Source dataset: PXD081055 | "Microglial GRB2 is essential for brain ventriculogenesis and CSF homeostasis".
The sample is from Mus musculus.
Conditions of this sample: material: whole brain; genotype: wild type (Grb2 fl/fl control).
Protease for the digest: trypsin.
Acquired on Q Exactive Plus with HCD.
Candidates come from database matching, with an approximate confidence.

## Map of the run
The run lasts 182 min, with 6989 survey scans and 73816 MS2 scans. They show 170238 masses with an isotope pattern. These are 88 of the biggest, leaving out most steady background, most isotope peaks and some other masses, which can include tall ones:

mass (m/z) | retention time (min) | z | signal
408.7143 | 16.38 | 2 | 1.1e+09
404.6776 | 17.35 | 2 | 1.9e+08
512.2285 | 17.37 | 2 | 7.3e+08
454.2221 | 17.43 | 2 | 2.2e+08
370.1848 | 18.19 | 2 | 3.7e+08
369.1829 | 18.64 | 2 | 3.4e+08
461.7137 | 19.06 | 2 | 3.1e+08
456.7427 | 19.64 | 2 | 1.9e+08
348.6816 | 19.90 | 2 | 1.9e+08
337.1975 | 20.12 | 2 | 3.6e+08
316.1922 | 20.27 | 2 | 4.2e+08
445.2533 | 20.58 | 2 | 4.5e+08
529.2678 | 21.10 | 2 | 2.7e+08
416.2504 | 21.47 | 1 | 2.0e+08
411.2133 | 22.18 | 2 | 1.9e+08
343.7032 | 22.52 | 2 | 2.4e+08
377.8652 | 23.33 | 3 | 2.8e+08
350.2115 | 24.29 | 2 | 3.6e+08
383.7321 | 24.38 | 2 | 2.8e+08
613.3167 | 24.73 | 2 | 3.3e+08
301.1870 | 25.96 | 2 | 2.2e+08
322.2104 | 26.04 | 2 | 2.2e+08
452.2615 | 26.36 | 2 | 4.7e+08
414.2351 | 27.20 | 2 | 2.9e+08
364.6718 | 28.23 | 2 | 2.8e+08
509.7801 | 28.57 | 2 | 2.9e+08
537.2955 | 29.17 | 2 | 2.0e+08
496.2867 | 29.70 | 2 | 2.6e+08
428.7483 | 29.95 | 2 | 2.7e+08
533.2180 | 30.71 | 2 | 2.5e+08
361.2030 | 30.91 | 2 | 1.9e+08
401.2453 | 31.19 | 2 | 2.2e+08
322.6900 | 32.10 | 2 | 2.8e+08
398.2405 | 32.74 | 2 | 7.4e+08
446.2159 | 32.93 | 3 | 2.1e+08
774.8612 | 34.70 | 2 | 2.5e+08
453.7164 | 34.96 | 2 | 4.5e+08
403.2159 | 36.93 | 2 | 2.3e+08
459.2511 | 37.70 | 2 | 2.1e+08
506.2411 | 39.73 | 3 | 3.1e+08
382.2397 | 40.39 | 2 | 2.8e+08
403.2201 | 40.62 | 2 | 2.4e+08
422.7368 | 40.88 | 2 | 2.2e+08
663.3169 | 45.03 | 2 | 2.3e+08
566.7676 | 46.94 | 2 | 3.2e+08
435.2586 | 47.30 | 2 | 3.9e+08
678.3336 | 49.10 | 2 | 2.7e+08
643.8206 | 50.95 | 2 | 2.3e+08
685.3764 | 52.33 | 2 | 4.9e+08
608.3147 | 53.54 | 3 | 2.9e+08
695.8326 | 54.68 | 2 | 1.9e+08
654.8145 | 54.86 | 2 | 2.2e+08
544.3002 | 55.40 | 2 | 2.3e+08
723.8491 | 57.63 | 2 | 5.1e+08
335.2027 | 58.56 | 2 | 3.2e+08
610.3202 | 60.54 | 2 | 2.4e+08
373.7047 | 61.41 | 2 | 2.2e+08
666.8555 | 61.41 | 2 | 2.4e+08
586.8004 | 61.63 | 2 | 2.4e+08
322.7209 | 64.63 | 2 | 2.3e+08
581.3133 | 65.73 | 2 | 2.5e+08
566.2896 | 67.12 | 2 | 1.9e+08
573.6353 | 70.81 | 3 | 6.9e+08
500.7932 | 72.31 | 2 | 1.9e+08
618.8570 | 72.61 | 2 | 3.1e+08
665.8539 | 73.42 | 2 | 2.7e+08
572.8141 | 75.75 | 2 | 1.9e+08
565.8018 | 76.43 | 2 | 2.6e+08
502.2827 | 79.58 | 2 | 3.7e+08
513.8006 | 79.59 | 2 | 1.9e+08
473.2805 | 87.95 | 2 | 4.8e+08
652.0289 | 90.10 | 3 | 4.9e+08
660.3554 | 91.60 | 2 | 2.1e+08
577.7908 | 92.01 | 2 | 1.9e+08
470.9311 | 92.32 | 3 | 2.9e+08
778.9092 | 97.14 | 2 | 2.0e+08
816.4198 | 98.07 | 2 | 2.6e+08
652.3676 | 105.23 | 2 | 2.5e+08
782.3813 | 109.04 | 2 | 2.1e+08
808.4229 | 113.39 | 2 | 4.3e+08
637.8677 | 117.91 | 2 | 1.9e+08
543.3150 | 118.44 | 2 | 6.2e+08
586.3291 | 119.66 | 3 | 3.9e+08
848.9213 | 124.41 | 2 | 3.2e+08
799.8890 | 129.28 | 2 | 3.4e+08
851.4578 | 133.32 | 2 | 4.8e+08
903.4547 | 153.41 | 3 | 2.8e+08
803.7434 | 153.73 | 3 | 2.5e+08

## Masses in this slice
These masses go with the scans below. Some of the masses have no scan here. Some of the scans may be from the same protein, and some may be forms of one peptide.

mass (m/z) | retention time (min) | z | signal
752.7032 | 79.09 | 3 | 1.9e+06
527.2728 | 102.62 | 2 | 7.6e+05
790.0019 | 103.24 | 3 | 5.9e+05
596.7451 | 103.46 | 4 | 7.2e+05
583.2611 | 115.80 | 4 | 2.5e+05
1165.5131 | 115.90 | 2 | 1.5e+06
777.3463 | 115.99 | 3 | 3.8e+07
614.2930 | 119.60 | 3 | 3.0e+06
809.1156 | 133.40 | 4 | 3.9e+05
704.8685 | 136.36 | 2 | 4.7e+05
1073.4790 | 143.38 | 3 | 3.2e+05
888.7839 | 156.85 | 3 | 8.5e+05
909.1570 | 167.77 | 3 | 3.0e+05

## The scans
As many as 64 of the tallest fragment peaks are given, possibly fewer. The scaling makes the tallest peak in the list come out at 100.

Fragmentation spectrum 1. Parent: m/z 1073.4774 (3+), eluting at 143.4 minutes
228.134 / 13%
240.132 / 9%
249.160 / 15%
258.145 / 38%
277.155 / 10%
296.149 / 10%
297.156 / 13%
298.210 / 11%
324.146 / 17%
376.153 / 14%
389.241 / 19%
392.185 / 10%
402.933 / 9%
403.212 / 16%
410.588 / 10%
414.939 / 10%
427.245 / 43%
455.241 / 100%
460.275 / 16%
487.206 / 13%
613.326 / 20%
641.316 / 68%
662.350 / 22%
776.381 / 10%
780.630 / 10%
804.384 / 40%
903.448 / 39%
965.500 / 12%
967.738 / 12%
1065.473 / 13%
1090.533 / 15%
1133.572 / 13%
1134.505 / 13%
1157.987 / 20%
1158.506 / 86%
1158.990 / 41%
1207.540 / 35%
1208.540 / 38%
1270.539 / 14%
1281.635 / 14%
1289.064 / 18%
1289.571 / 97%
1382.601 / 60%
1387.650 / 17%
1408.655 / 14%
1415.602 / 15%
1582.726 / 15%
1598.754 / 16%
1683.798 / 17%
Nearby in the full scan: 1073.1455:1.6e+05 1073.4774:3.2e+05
Possible peptides: {"AFVHWYVGEGMEEGEFSEAREDMAALEK at M+1": "very low"}
Source protein: Tubulin alpha-1A chain (Tuba1a, P68369) (or a close relative), if the peptide is right
Peaks accounted for: y2-H2O at 258.145; y3 at 389.241; a4 at 427.245; b4 at 455.241; y4 at 460.275; a5 at 613.326; b5 at 641.316; y6 at 662.350; b6 at 804.384; b7 at 903.448; y10 at 1133.572; y21++ at 1157.987; y22++ at 1207.540; y23++ at 1289.064; y23++ isotope at 1289.571

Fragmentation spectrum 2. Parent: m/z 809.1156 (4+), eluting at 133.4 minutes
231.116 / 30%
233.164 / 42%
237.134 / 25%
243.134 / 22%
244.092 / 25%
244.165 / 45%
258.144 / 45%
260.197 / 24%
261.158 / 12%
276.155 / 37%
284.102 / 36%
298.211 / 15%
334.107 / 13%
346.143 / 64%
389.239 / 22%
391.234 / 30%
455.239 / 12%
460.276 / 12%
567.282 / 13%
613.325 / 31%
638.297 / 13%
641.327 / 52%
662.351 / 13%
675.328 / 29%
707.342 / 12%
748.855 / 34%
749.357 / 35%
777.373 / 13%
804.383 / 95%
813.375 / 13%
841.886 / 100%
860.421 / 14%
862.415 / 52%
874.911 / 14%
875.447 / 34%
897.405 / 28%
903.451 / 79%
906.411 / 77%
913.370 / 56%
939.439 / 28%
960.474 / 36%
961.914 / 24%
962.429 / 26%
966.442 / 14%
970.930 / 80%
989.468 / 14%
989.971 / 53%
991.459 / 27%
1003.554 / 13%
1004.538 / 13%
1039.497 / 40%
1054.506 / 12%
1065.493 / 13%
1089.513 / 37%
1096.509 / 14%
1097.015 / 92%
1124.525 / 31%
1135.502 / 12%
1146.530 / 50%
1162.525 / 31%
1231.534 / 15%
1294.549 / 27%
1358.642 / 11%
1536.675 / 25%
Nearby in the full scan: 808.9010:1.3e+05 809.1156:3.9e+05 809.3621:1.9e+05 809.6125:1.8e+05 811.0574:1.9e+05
Possible peptides: {"AFVHWYVGEGM[+15.9949]EEGEFSEAREDMAALEK": "high"}
Source protein: Tubulin alpha-1A chain (Tuba1a, P68369) (or a close relative)
Peaks accounted for: VH internal at 237.134; LE internal at 243.134; GEG internal at 244.092; y2-H2O at 258.144; y2 at 276.155; EGM[+15.9949] internal at 334.107; y3 at 389.239; b4 at 455.239; y4 at 460.276; y10++ at 567.282; a5 at 613.325; b5 at 641.327; y6 at 662.351; y12++ at 675.328; y13++ at 748.855; y13++ isotope at 749.357; y7 at 777.373; b6 at 804.383; y14++ at 813.375; y15++ at 841.886; y16-H2O++ at 897.405; b7 at 903.451; y8 at 906.411; b8 at 960.474; y17-H2O++ at 961.914; y17++ at 970.930; b9 at 1089.513; b10 at 1146.530

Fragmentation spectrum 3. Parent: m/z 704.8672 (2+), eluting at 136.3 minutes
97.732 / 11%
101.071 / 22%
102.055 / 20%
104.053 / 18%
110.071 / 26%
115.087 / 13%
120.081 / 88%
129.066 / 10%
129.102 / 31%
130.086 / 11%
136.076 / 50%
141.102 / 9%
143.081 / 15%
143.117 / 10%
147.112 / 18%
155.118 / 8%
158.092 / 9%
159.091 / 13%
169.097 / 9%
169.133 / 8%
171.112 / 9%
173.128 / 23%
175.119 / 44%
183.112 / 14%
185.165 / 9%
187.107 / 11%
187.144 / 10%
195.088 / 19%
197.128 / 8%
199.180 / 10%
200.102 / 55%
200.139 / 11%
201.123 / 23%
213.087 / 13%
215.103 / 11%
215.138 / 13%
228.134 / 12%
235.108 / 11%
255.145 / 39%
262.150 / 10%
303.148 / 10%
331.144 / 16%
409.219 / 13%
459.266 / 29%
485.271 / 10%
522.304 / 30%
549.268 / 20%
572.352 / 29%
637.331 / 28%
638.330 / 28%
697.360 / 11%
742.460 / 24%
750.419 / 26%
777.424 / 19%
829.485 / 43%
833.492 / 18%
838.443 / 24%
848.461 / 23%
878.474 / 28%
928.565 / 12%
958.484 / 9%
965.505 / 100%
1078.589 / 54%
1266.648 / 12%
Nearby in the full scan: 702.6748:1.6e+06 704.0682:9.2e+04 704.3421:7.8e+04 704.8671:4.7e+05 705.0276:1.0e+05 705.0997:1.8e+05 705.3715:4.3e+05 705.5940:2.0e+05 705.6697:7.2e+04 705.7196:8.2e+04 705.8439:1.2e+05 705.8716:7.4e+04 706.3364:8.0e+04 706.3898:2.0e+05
Possible peptides: {"AAGMLSQLDLFSR": "very high"}
Source protein: Immunoglobulin-binding protein 1 (Igbp1, Q61249)
Peaks accounted for: imm(Q) at 101.071; imm(M) at 104.053; a2 at 115.087; imm(F) at 120.081; AG internal at 129.066; b2 at 143.081; y1-NH3 at 158.092; LS-CO internal at 173.128; y1 at 175.119; LS-H2O internal at 183.112; b3 at 200.102; LS internal at 201.123; FS internal at 235.108; y2 at 262.150; a4 at 303.148; b4 at 331.144; y3 at 409.219; y4 at 522.304; y5 at 637.331; y6 at 750.419; y7 at 878.474; y8 at 965.505; y9 at 1078.589; y11 at 1266.648

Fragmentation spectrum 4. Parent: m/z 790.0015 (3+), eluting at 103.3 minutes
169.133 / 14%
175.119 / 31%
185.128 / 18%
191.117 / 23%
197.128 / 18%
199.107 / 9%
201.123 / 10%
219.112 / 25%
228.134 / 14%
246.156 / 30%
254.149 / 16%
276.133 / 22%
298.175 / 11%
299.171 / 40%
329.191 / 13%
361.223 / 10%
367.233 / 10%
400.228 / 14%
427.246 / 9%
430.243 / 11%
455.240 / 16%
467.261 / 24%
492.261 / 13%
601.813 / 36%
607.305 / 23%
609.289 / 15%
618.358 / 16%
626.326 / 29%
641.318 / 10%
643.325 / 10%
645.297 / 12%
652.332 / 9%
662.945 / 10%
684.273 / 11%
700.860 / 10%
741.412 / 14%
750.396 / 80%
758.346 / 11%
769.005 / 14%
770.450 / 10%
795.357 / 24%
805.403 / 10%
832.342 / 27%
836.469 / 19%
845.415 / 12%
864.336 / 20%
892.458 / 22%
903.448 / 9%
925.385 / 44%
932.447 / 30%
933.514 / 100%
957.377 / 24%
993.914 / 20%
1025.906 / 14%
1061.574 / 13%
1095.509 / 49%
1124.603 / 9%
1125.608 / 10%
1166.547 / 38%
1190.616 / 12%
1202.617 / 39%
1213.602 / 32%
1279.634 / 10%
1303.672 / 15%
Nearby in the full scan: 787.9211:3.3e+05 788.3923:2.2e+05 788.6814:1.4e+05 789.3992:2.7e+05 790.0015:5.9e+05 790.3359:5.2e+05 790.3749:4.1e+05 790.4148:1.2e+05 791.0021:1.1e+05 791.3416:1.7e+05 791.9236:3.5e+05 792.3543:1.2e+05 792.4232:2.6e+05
Possible peptides: {"AFVHWYVGEGM[+15.9949]EEGEFSEAR and a sodium ion in place of a proton (+21.982 Da), position not fixed by the fragments": "low"}
Source protein: Tubulin alpha-1A chain (Tuba1a, P68369) (or a close relative), if the peptide is right
Peaks accounted for: y1 at 175.119; a2 at 191.117; b2 at 219.112; y2 at 246.156; a4 at 427.246; b4 at 455.240; y5 at 609.289; b5 at 641.318; y17+++ at 684.273; y7 at 795.357; y15-CH4SO++ at 832.342; y15++ at 864.336; b7 at 903.448; y16-CH4SO++ at 925.385; y16++ at 957.377; y17-CH4SO++ at 993.914; y17++ at 1025.906

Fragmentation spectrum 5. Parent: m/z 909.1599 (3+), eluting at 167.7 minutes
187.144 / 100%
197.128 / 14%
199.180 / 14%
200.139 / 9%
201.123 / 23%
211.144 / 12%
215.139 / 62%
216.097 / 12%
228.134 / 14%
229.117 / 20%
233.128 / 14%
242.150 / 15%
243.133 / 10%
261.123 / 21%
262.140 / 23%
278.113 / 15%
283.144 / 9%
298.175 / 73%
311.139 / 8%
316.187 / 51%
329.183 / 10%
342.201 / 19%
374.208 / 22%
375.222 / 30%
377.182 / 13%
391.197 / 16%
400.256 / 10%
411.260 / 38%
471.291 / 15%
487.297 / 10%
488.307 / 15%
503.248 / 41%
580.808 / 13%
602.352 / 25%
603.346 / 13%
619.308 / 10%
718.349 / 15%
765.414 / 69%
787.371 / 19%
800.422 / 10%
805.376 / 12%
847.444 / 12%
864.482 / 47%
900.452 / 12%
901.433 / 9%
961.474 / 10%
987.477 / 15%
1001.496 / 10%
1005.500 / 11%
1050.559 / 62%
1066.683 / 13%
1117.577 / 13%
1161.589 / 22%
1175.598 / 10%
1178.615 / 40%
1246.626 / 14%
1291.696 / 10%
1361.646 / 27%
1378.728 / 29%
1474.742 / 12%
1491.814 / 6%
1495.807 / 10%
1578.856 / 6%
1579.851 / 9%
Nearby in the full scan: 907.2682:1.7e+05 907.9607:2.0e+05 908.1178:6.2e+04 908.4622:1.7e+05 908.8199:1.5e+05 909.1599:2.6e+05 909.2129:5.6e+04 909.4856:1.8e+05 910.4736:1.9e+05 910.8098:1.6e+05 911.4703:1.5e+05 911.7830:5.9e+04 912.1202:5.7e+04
Possible peptides: {"TITLPYLESQSLSIQWVYNILDK at M+1": "very high"}
Source protein: m7GpppX diphosphatase (Dcps, Q9DAR7)
Peaks accounted for: a2 at 187.144; b2-H2O at 197.128; NI-CO internal at 200.139; SL internal at 201.123; LP internal at 211.144; b2 at 215.139; SQ internal at 216.097; NI internal at 228.134; LD internal at 229.117; PY-CO internal at 233.128; IQ internal at 242.150; LE internal at 243.133; PY internal at 261.123; y2 at 262.140; YN internal at 278.113; b3-H2O at 298.175; b3 at 316.187; QSL internal at 329.183; ILD internal at 342.201; y6-H2O++ at 374.208; y3 at 375.222; VYN internal at 377.182; YNI internal at 391.197; b4-H2O at 411.260; y4 at 488.307; PYLE internal at 503.248; y9-H2O++ at 580.808; y5 at 602.352; y6 at 765.414; y7-NH3 at 847.444; y7 at 864.482; y8 at 1050.559; y9-NH3 at 1161.589; y9 at 1178.615; y10 at 1291.696; y11 at 1378.728; y12 at 1491.814; y13 at 1578.856; y13 isotope at 1579.851

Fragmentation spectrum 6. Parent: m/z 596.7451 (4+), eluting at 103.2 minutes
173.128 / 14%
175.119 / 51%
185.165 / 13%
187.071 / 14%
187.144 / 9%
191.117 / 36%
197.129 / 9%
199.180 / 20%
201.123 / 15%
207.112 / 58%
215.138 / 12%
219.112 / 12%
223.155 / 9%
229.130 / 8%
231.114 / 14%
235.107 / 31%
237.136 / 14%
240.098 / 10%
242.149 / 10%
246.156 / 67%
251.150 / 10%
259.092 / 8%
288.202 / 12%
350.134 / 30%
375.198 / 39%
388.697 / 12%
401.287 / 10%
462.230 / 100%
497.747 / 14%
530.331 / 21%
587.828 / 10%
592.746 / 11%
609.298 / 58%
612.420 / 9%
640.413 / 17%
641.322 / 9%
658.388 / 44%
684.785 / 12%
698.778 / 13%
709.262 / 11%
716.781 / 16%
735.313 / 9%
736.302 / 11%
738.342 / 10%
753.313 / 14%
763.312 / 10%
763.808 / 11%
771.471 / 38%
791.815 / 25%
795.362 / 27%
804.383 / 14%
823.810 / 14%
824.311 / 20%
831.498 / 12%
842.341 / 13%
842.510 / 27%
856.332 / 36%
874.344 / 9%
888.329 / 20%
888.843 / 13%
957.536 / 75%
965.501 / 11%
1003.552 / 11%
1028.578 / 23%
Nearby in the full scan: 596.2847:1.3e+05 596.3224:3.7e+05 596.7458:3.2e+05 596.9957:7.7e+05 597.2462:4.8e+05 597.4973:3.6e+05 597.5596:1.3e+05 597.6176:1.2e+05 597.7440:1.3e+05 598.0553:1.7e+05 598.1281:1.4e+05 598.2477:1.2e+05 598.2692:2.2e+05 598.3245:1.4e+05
Possible peptides: {"AFVHWYVGEGM[+15.9949]EEGEFSEAR plus a calcium ion in place of two protons (+37.947 Da), site not determined": "high"}
Source protein: Tubulin alpha-1A chain (Tuba1a, P68369) (or a close relative)
Peaks accounted for: y1 at 175.119; a2 at 191.117; b2 at 219.112; y2-NH3 at 229.130; y2 at 246.156; y3 at 375.198; y4 at 462.230; b10++ at 592.746; y5 at 609.298; b5 at 641.322; y6 at 738.342; y7 at 795.362; b6 at 804.383; b14++ at 823.810; b14++ isotope at 824.311; b15++ at 888.329

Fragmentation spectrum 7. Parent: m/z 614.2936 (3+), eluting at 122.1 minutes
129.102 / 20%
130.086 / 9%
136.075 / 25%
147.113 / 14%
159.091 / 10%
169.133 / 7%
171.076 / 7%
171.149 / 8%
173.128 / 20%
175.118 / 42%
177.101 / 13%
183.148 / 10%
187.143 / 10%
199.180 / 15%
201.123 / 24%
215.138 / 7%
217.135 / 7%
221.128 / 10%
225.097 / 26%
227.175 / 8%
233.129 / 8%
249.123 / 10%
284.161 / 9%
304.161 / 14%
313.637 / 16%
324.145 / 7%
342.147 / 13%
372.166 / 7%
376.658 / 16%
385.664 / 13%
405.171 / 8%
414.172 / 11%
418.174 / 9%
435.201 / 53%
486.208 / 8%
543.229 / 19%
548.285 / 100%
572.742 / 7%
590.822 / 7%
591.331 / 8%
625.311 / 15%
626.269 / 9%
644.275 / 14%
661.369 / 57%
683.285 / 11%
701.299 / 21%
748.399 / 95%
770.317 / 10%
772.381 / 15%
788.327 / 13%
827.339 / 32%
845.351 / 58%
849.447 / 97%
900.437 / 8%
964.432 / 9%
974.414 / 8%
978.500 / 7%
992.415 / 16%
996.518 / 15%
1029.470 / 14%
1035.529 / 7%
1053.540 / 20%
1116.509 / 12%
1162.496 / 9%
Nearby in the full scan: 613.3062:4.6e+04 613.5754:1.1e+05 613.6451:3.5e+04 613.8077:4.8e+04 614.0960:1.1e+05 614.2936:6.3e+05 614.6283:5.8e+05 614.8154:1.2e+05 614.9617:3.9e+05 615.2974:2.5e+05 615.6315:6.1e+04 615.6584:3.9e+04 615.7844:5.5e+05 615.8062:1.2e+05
Possible peptides: {"HSFGGGTGSGFTSLLMER": "very high"}
Source protein: Tubulin alpha-1A chain (Tuba1a, P68369) (or a close relative)
Peaks accounted for: SL-CO internal at 173.128; y1 at 175.118; LL-CO internal at 199.180; SL internal at 201.123; FT-CO internal at 221.128; b2 at 225.097; LL internal at 227.175; FT internal at 249.123; y2 at 304.161; b7-H2O++ at 313.637; b8-H2O++ at 342.147; b3 at 372.166; b9-H2O++ at 385.664; b10-H2O++ at 414.172; y3-NH3 at 418.174; y3 at 435.201; b5 at 486.208; b6 at 543.229; y4 at 548.285; b7-H2O at 626.269; b7 at 644.275; y5 at 661.369; b8-H2O at 683.285; b8 at 701.299; y6 at 748.399; b9-H2O at 770.317; b9 at 788.327; b10-H2O at 827.339; b10 at 845.351; y7 at 849.447; b11-H2O at 974.414; y8-H2O at 978.500; b11 at 992.415; y8 at 996.518; y9-H2O at 1035.529; y9 at 1053.540; b13-H2O at 1162.496

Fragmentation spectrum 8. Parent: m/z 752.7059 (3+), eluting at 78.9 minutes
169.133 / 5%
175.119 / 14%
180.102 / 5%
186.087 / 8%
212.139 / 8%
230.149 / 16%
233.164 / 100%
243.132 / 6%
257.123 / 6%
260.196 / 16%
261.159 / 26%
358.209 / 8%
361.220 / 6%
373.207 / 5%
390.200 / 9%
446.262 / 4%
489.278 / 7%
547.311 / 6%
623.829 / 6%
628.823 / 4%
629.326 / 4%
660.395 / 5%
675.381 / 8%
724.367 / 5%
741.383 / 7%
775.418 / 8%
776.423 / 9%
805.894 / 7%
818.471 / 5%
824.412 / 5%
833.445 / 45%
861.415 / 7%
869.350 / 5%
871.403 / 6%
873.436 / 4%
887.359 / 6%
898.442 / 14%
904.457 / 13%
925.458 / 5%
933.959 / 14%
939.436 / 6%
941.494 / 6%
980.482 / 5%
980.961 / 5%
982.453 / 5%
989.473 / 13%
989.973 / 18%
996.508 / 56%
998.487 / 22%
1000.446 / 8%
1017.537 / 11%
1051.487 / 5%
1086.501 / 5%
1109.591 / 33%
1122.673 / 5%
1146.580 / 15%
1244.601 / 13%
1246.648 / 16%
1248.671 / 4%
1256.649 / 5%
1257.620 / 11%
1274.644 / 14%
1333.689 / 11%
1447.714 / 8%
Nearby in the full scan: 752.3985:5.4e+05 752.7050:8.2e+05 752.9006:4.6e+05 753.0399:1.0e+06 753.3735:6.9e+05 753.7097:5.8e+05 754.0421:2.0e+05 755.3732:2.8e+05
Possible peptides: {"FIEAGQYNSHLYGTSVQSVR": "very high"}
Source protein: Disks large homolog 4 (Dlg4, Q62108)
Peaks accounted for: y1 at 175.119; GQ internal at 186.087; a2 at 233.164; IE internal at 243.132; AGQ internal at 257.123; b2 at 261.159; y3 at 361.220; b3 at 390.200; y4 at 489.278; y11++ at 623.829; y6 at 675.381; y13++ at 724.367; y7 at 776.423; y14++ at 805.894; y8 at 833.445; y15-NH3++ at 861.415; y16++ at 898.442; y17++ at 933.959; b17-H2O++ at 939.436; y18-H2O++ at 989.473; y18-NH3++ at 989.973; y9 at 996.508; y18++ at 998.487; y10 at 1109.591; y11 at 1246.648; y12 at 1333.689; y13 at 1447.714

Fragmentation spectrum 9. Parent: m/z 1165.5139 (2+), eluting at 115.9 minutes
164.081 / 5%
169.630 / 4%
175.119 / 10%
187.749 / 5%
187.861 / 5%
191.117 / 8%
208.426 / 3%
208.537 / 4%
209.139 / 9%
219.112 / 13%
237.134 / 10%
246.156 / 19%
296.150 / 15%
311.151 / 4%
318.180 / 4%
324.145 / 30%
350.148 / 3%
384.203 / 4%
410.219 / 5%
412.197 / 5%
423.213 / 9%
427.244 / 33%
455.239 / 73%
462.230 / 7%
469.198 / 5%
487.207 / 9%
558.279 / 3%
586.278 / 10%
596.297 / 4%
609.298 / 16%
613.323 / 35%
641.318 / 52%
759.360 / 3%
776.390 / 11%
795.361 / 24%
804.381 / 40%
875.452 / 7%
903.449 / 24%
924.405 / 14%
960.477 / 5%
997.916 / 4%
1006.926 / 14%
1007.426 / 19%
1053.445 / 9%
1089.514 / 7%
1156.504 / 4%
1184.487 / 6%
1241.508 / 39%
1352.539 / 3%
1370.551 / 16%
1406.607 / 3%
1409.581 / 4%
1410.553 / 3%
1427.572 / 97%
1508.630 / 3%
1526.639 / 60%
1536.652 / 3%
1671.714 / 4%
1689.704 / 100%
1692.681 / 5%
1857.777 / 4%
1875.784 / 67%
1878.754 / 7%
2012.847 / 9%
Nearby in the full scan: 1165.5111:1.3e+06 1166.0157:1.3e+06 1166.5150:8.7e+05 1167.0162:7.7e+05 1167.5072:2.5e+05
Compared with scan 6, this peptide measures about 53.94 Da lighter. The peaks in common include scan 6's b2, b5, b6, y1, y2, y4, y5 and y7.
Possible peptides: {"AFVHWYVGEGMEEGEFSEAR": "very high"}
Source protein: Tubulin alpha-1A chain (Tuba1a, P68369) (or a close relative)
Peaks accounted for: y1 at 175.119; a2 at 191.117; VH-CO internal at 209.139; b2 at 219.112; VH internal at 237.134; y2 at 246.156; HW-CO internal at 296.150; b3 at 318.180; HW internal at 324.145; WY internal at 350.148; FVH internal at 384.203; VHW internal at 423.213; a4 at 427.244; b4 at 455.239; y4 at 462.230; HWY internal at 487.207; VHWY internal at 586.278; y5 at 609.298; a5 at 613.323; b5 at 641.318; a6 at 776.390; y7 at 795.361; b6 at 804.381; a7 at 875.452; b7 at 903.449; y8 at 924.405; b8 at 960.477; y17-H2O++ at 997.916; y17++ at 1006.926; y17++ isotope at 1007.426; y9 at 1053.445; b9 at 1089.514; prec-H2O++ at 1156.504; y10 at 1184.487; y11 at 1241.508; y12-H2O at 1352.539; y12 at 1370.551; b12 at 1406.607; y13-NH3 at 1410.553; y13 at 1427.572; y14-H2O at 1508.630; y14 at 1526.639; y15 at 1689.704; y16-H2O at 1857.777; y16 at 1875.784; y17 at 2012.847

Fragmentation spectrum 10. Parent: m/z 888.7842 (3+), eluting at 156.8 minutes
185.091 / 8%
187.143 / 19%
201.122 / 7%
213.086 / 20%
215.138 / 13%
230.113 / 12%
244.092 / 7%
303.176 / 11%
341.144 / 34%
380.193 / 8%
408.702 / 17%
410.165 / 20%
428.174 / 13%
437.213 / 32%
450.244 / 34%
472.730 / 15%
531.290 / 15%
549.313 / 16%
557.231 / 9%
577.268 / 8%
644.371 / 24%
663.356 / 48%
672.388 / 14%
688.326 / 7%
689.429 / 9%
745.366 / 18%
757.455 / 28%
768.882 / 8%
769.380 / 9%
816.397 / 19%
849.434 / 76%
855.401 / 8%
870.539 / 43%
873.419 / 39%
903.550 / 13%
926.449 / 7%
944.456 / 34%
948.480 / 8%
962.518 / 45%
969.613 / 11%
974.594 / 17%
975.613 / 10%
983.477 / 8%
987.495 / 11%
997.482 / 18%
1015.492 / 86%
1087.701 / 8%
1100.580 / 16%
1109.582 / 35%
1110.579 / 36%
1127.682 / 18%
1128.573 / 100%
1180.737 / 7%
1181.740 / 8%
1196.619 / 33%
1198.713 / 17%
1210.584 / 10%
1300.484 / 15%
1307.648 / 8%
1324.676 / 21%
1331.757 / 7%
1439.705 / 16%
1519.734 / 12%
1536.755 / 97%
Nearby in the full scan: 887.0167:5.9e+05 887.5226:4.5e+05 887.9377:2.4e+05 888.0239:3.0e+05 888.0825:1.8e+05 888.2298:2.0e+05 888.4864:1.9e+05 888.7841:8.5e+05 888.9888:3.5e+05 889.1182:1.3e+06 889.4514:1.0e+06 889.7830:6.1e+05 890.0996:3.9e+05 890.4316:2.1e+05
Possible peptides: {"PGPGGGPGPAAGAALPDQSFLWNVFQR": "very high"}
Source protein: Programmed cell death protein 6 (Pdcd6, P12815)
Peaks accounted for: PD-CO internal at 185.091; PD internal at 213.086; DQ internal at 244.092; y2 at 303.176; PDQ internal at 341.144; PDQS internal at 428.174; y3 at 450.244; y4 at 549.313; b8 at 577.268; y5 at 663.356; PDQSFL internal at 688.326; b10 at 745.366; y12++ at 768.882; y12++ isotope at 769.380; b11 at 816.397; y6 at 849.434; b12-H2O at 855.401; b12 at 873.419; b13-H2O at 926.449; b13 at 944.456; y7 at 962.518; y18-NH3++ at 987.495; b14-H2O at 997.482; b14 at 1015.492; a15 at 1100.580; y8 at 1109.582; y8 isotope at 1110.579; b15 at 1128.573; y9 at 1196.619; y10-NH3 at 1307.648; y10 at 1324.676; y11 at 1439.705; y12-NH3 at 1519.734; y12 at 1536.755

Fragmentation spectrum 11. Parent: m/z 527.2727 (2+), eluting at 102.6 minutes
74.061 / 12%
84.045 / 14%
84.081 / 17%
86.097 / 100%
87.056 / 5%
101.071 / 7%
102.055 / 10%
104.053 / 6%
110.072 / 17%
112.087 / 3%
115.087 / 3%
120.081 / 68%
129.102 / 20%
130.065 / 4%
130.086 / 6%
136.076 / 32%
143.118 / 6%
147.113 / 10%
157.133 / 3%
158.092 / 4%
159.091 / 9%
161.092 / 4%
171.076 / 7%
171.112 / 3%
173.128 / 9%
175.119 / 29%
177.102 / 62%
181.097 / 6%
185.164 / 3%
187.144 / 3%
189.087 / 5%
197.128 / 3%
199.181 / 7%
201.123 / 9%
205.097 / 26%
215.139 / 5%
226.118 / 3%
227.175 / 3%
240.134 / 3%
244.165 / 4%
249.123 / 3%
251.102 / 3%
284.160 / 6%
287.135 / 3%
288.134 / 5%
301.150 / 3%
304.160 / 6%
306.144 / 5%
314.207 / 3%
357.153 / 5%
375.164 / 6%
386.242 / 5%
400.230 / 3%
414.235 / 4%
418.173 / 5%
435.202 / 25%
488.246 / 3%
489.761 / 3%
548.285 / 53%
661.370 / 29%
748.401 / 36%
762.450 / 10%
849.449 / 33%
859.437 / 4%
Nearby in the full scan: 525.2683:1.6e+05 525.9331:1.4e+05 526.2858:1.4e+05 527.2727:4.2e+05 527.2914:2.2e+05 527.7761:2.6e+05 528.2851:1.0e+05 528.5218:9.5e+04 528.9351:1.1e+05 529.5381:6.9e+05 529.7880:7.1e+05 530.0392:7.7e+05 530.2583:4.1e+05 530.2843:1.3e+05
Compared with scan 7, the neutral mass is about 787.33 Da lighter. Recurring here: that scan's y1, y2, y3, y4, y5, y6 and y7.
Possible peptides: {"GFTSLLMER": "very high"}
Source protein: Tubulin alpha-1A chain (Tuba1a, P68369) (or a close relative)
Peaks accounted for: imm(T) at 74.061; imm(E-H2O) at 84.045; imm(L/I) at 86.097; imm(E) at 102.055; imm(M) at 104.053; imm(R-NH3) at 112.087; imm(F) at 120.081; y1-NH3 at 158.092; TS-CO internal at 161.092; TS-H2O internal at 171.076; SL-CO internal at 173.128; y1 at 175.119; a2 at 177.102; TS internal at 189.087; LL-CO internal at 199.181; SL internal at 201.123; b2 at 205.097; LL internal at 227.175; FT internal at 249.123; y2-NH3 at 287.135; b3-H2O at 288.134; y2 at 304.160; b3 at 306.144; SLL internal at 314.207; b4-H2O at 375.164; y3-NH3 at 418.173; y3 at 435.202; b5-H2O at 488.246; y8-H2O++ at 489.761; y4 at 548.285; y5 at 661.370; y6 at 748.401; y7 at 849.449

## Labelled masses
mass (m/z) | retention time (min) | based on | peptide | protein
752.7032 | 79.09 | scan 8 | FIEAGQYNSHLYGTSVQSVR | Dlg4
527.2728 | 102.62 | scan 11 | GFTSLLMER | Tuba1a (or a close relative)
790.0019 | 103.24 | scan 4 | AFVHWYVGEGM[+15.9949]EEGEFSEAR + a sodium ion in place of a proton (+21.982 Da) (site open) (only a guess) | Tuba1a (or a close relative), if the peptide is right
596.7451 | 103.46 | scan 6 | AFVHWYVGEGM[+15.9949]EEGEFSEAR, carrying a calcium ion in place of two protons (+37.947 Da) at an undetermined site | Tuba1a (or a close relative)
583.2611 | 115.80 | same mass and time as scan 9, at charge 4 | AFVHWYVGEGMEEGEFSEAR | Tuba1a (or a close relative)
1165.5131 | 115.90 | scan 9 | AFVHWYVGEGMEEGEFSEAR | Tuba1a (or a close relative)
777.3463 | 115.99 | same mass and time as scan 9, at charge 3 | AFVHWYVGEGMEEGEFSEAR | Tuba1a (or a close relative)
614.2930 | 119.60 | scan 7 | HSFGGGTGSGFTSLLMER | Tuba1a (or a close relative)
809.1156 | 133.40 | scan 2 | AFVHWYVGEGM[+15.9949]EEGEFSEAREDMAALEK | Tuba1a (or a close relative)
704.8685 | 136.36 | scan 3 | AAGMLSQLDLFSR | Igbp1
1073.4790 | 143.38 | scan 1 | AFVHWYVGEGMEEGEFSEAREDMAALEK at M+1 (only a guess) | Tuba1a (or a close relative), if the peptide is right
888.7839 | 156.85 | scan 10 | PGPGGGPGPAAGAALPDQSFLWNVFQR | Pdcd6
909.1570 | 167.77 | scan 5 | TITLPYLESQSLSIQWVYNILDK at M+1 | Dcps

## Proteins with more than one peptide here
- Scans 2, 6, 7, 9 and 11: 4 peptides of Tubulin alpha-1A chain (Tuba1a, P68369). These scans cover residues 139-156 and 403-430 of its 451 residues. Each could also come from a close relative. Scans 1 and 4 may belong here too.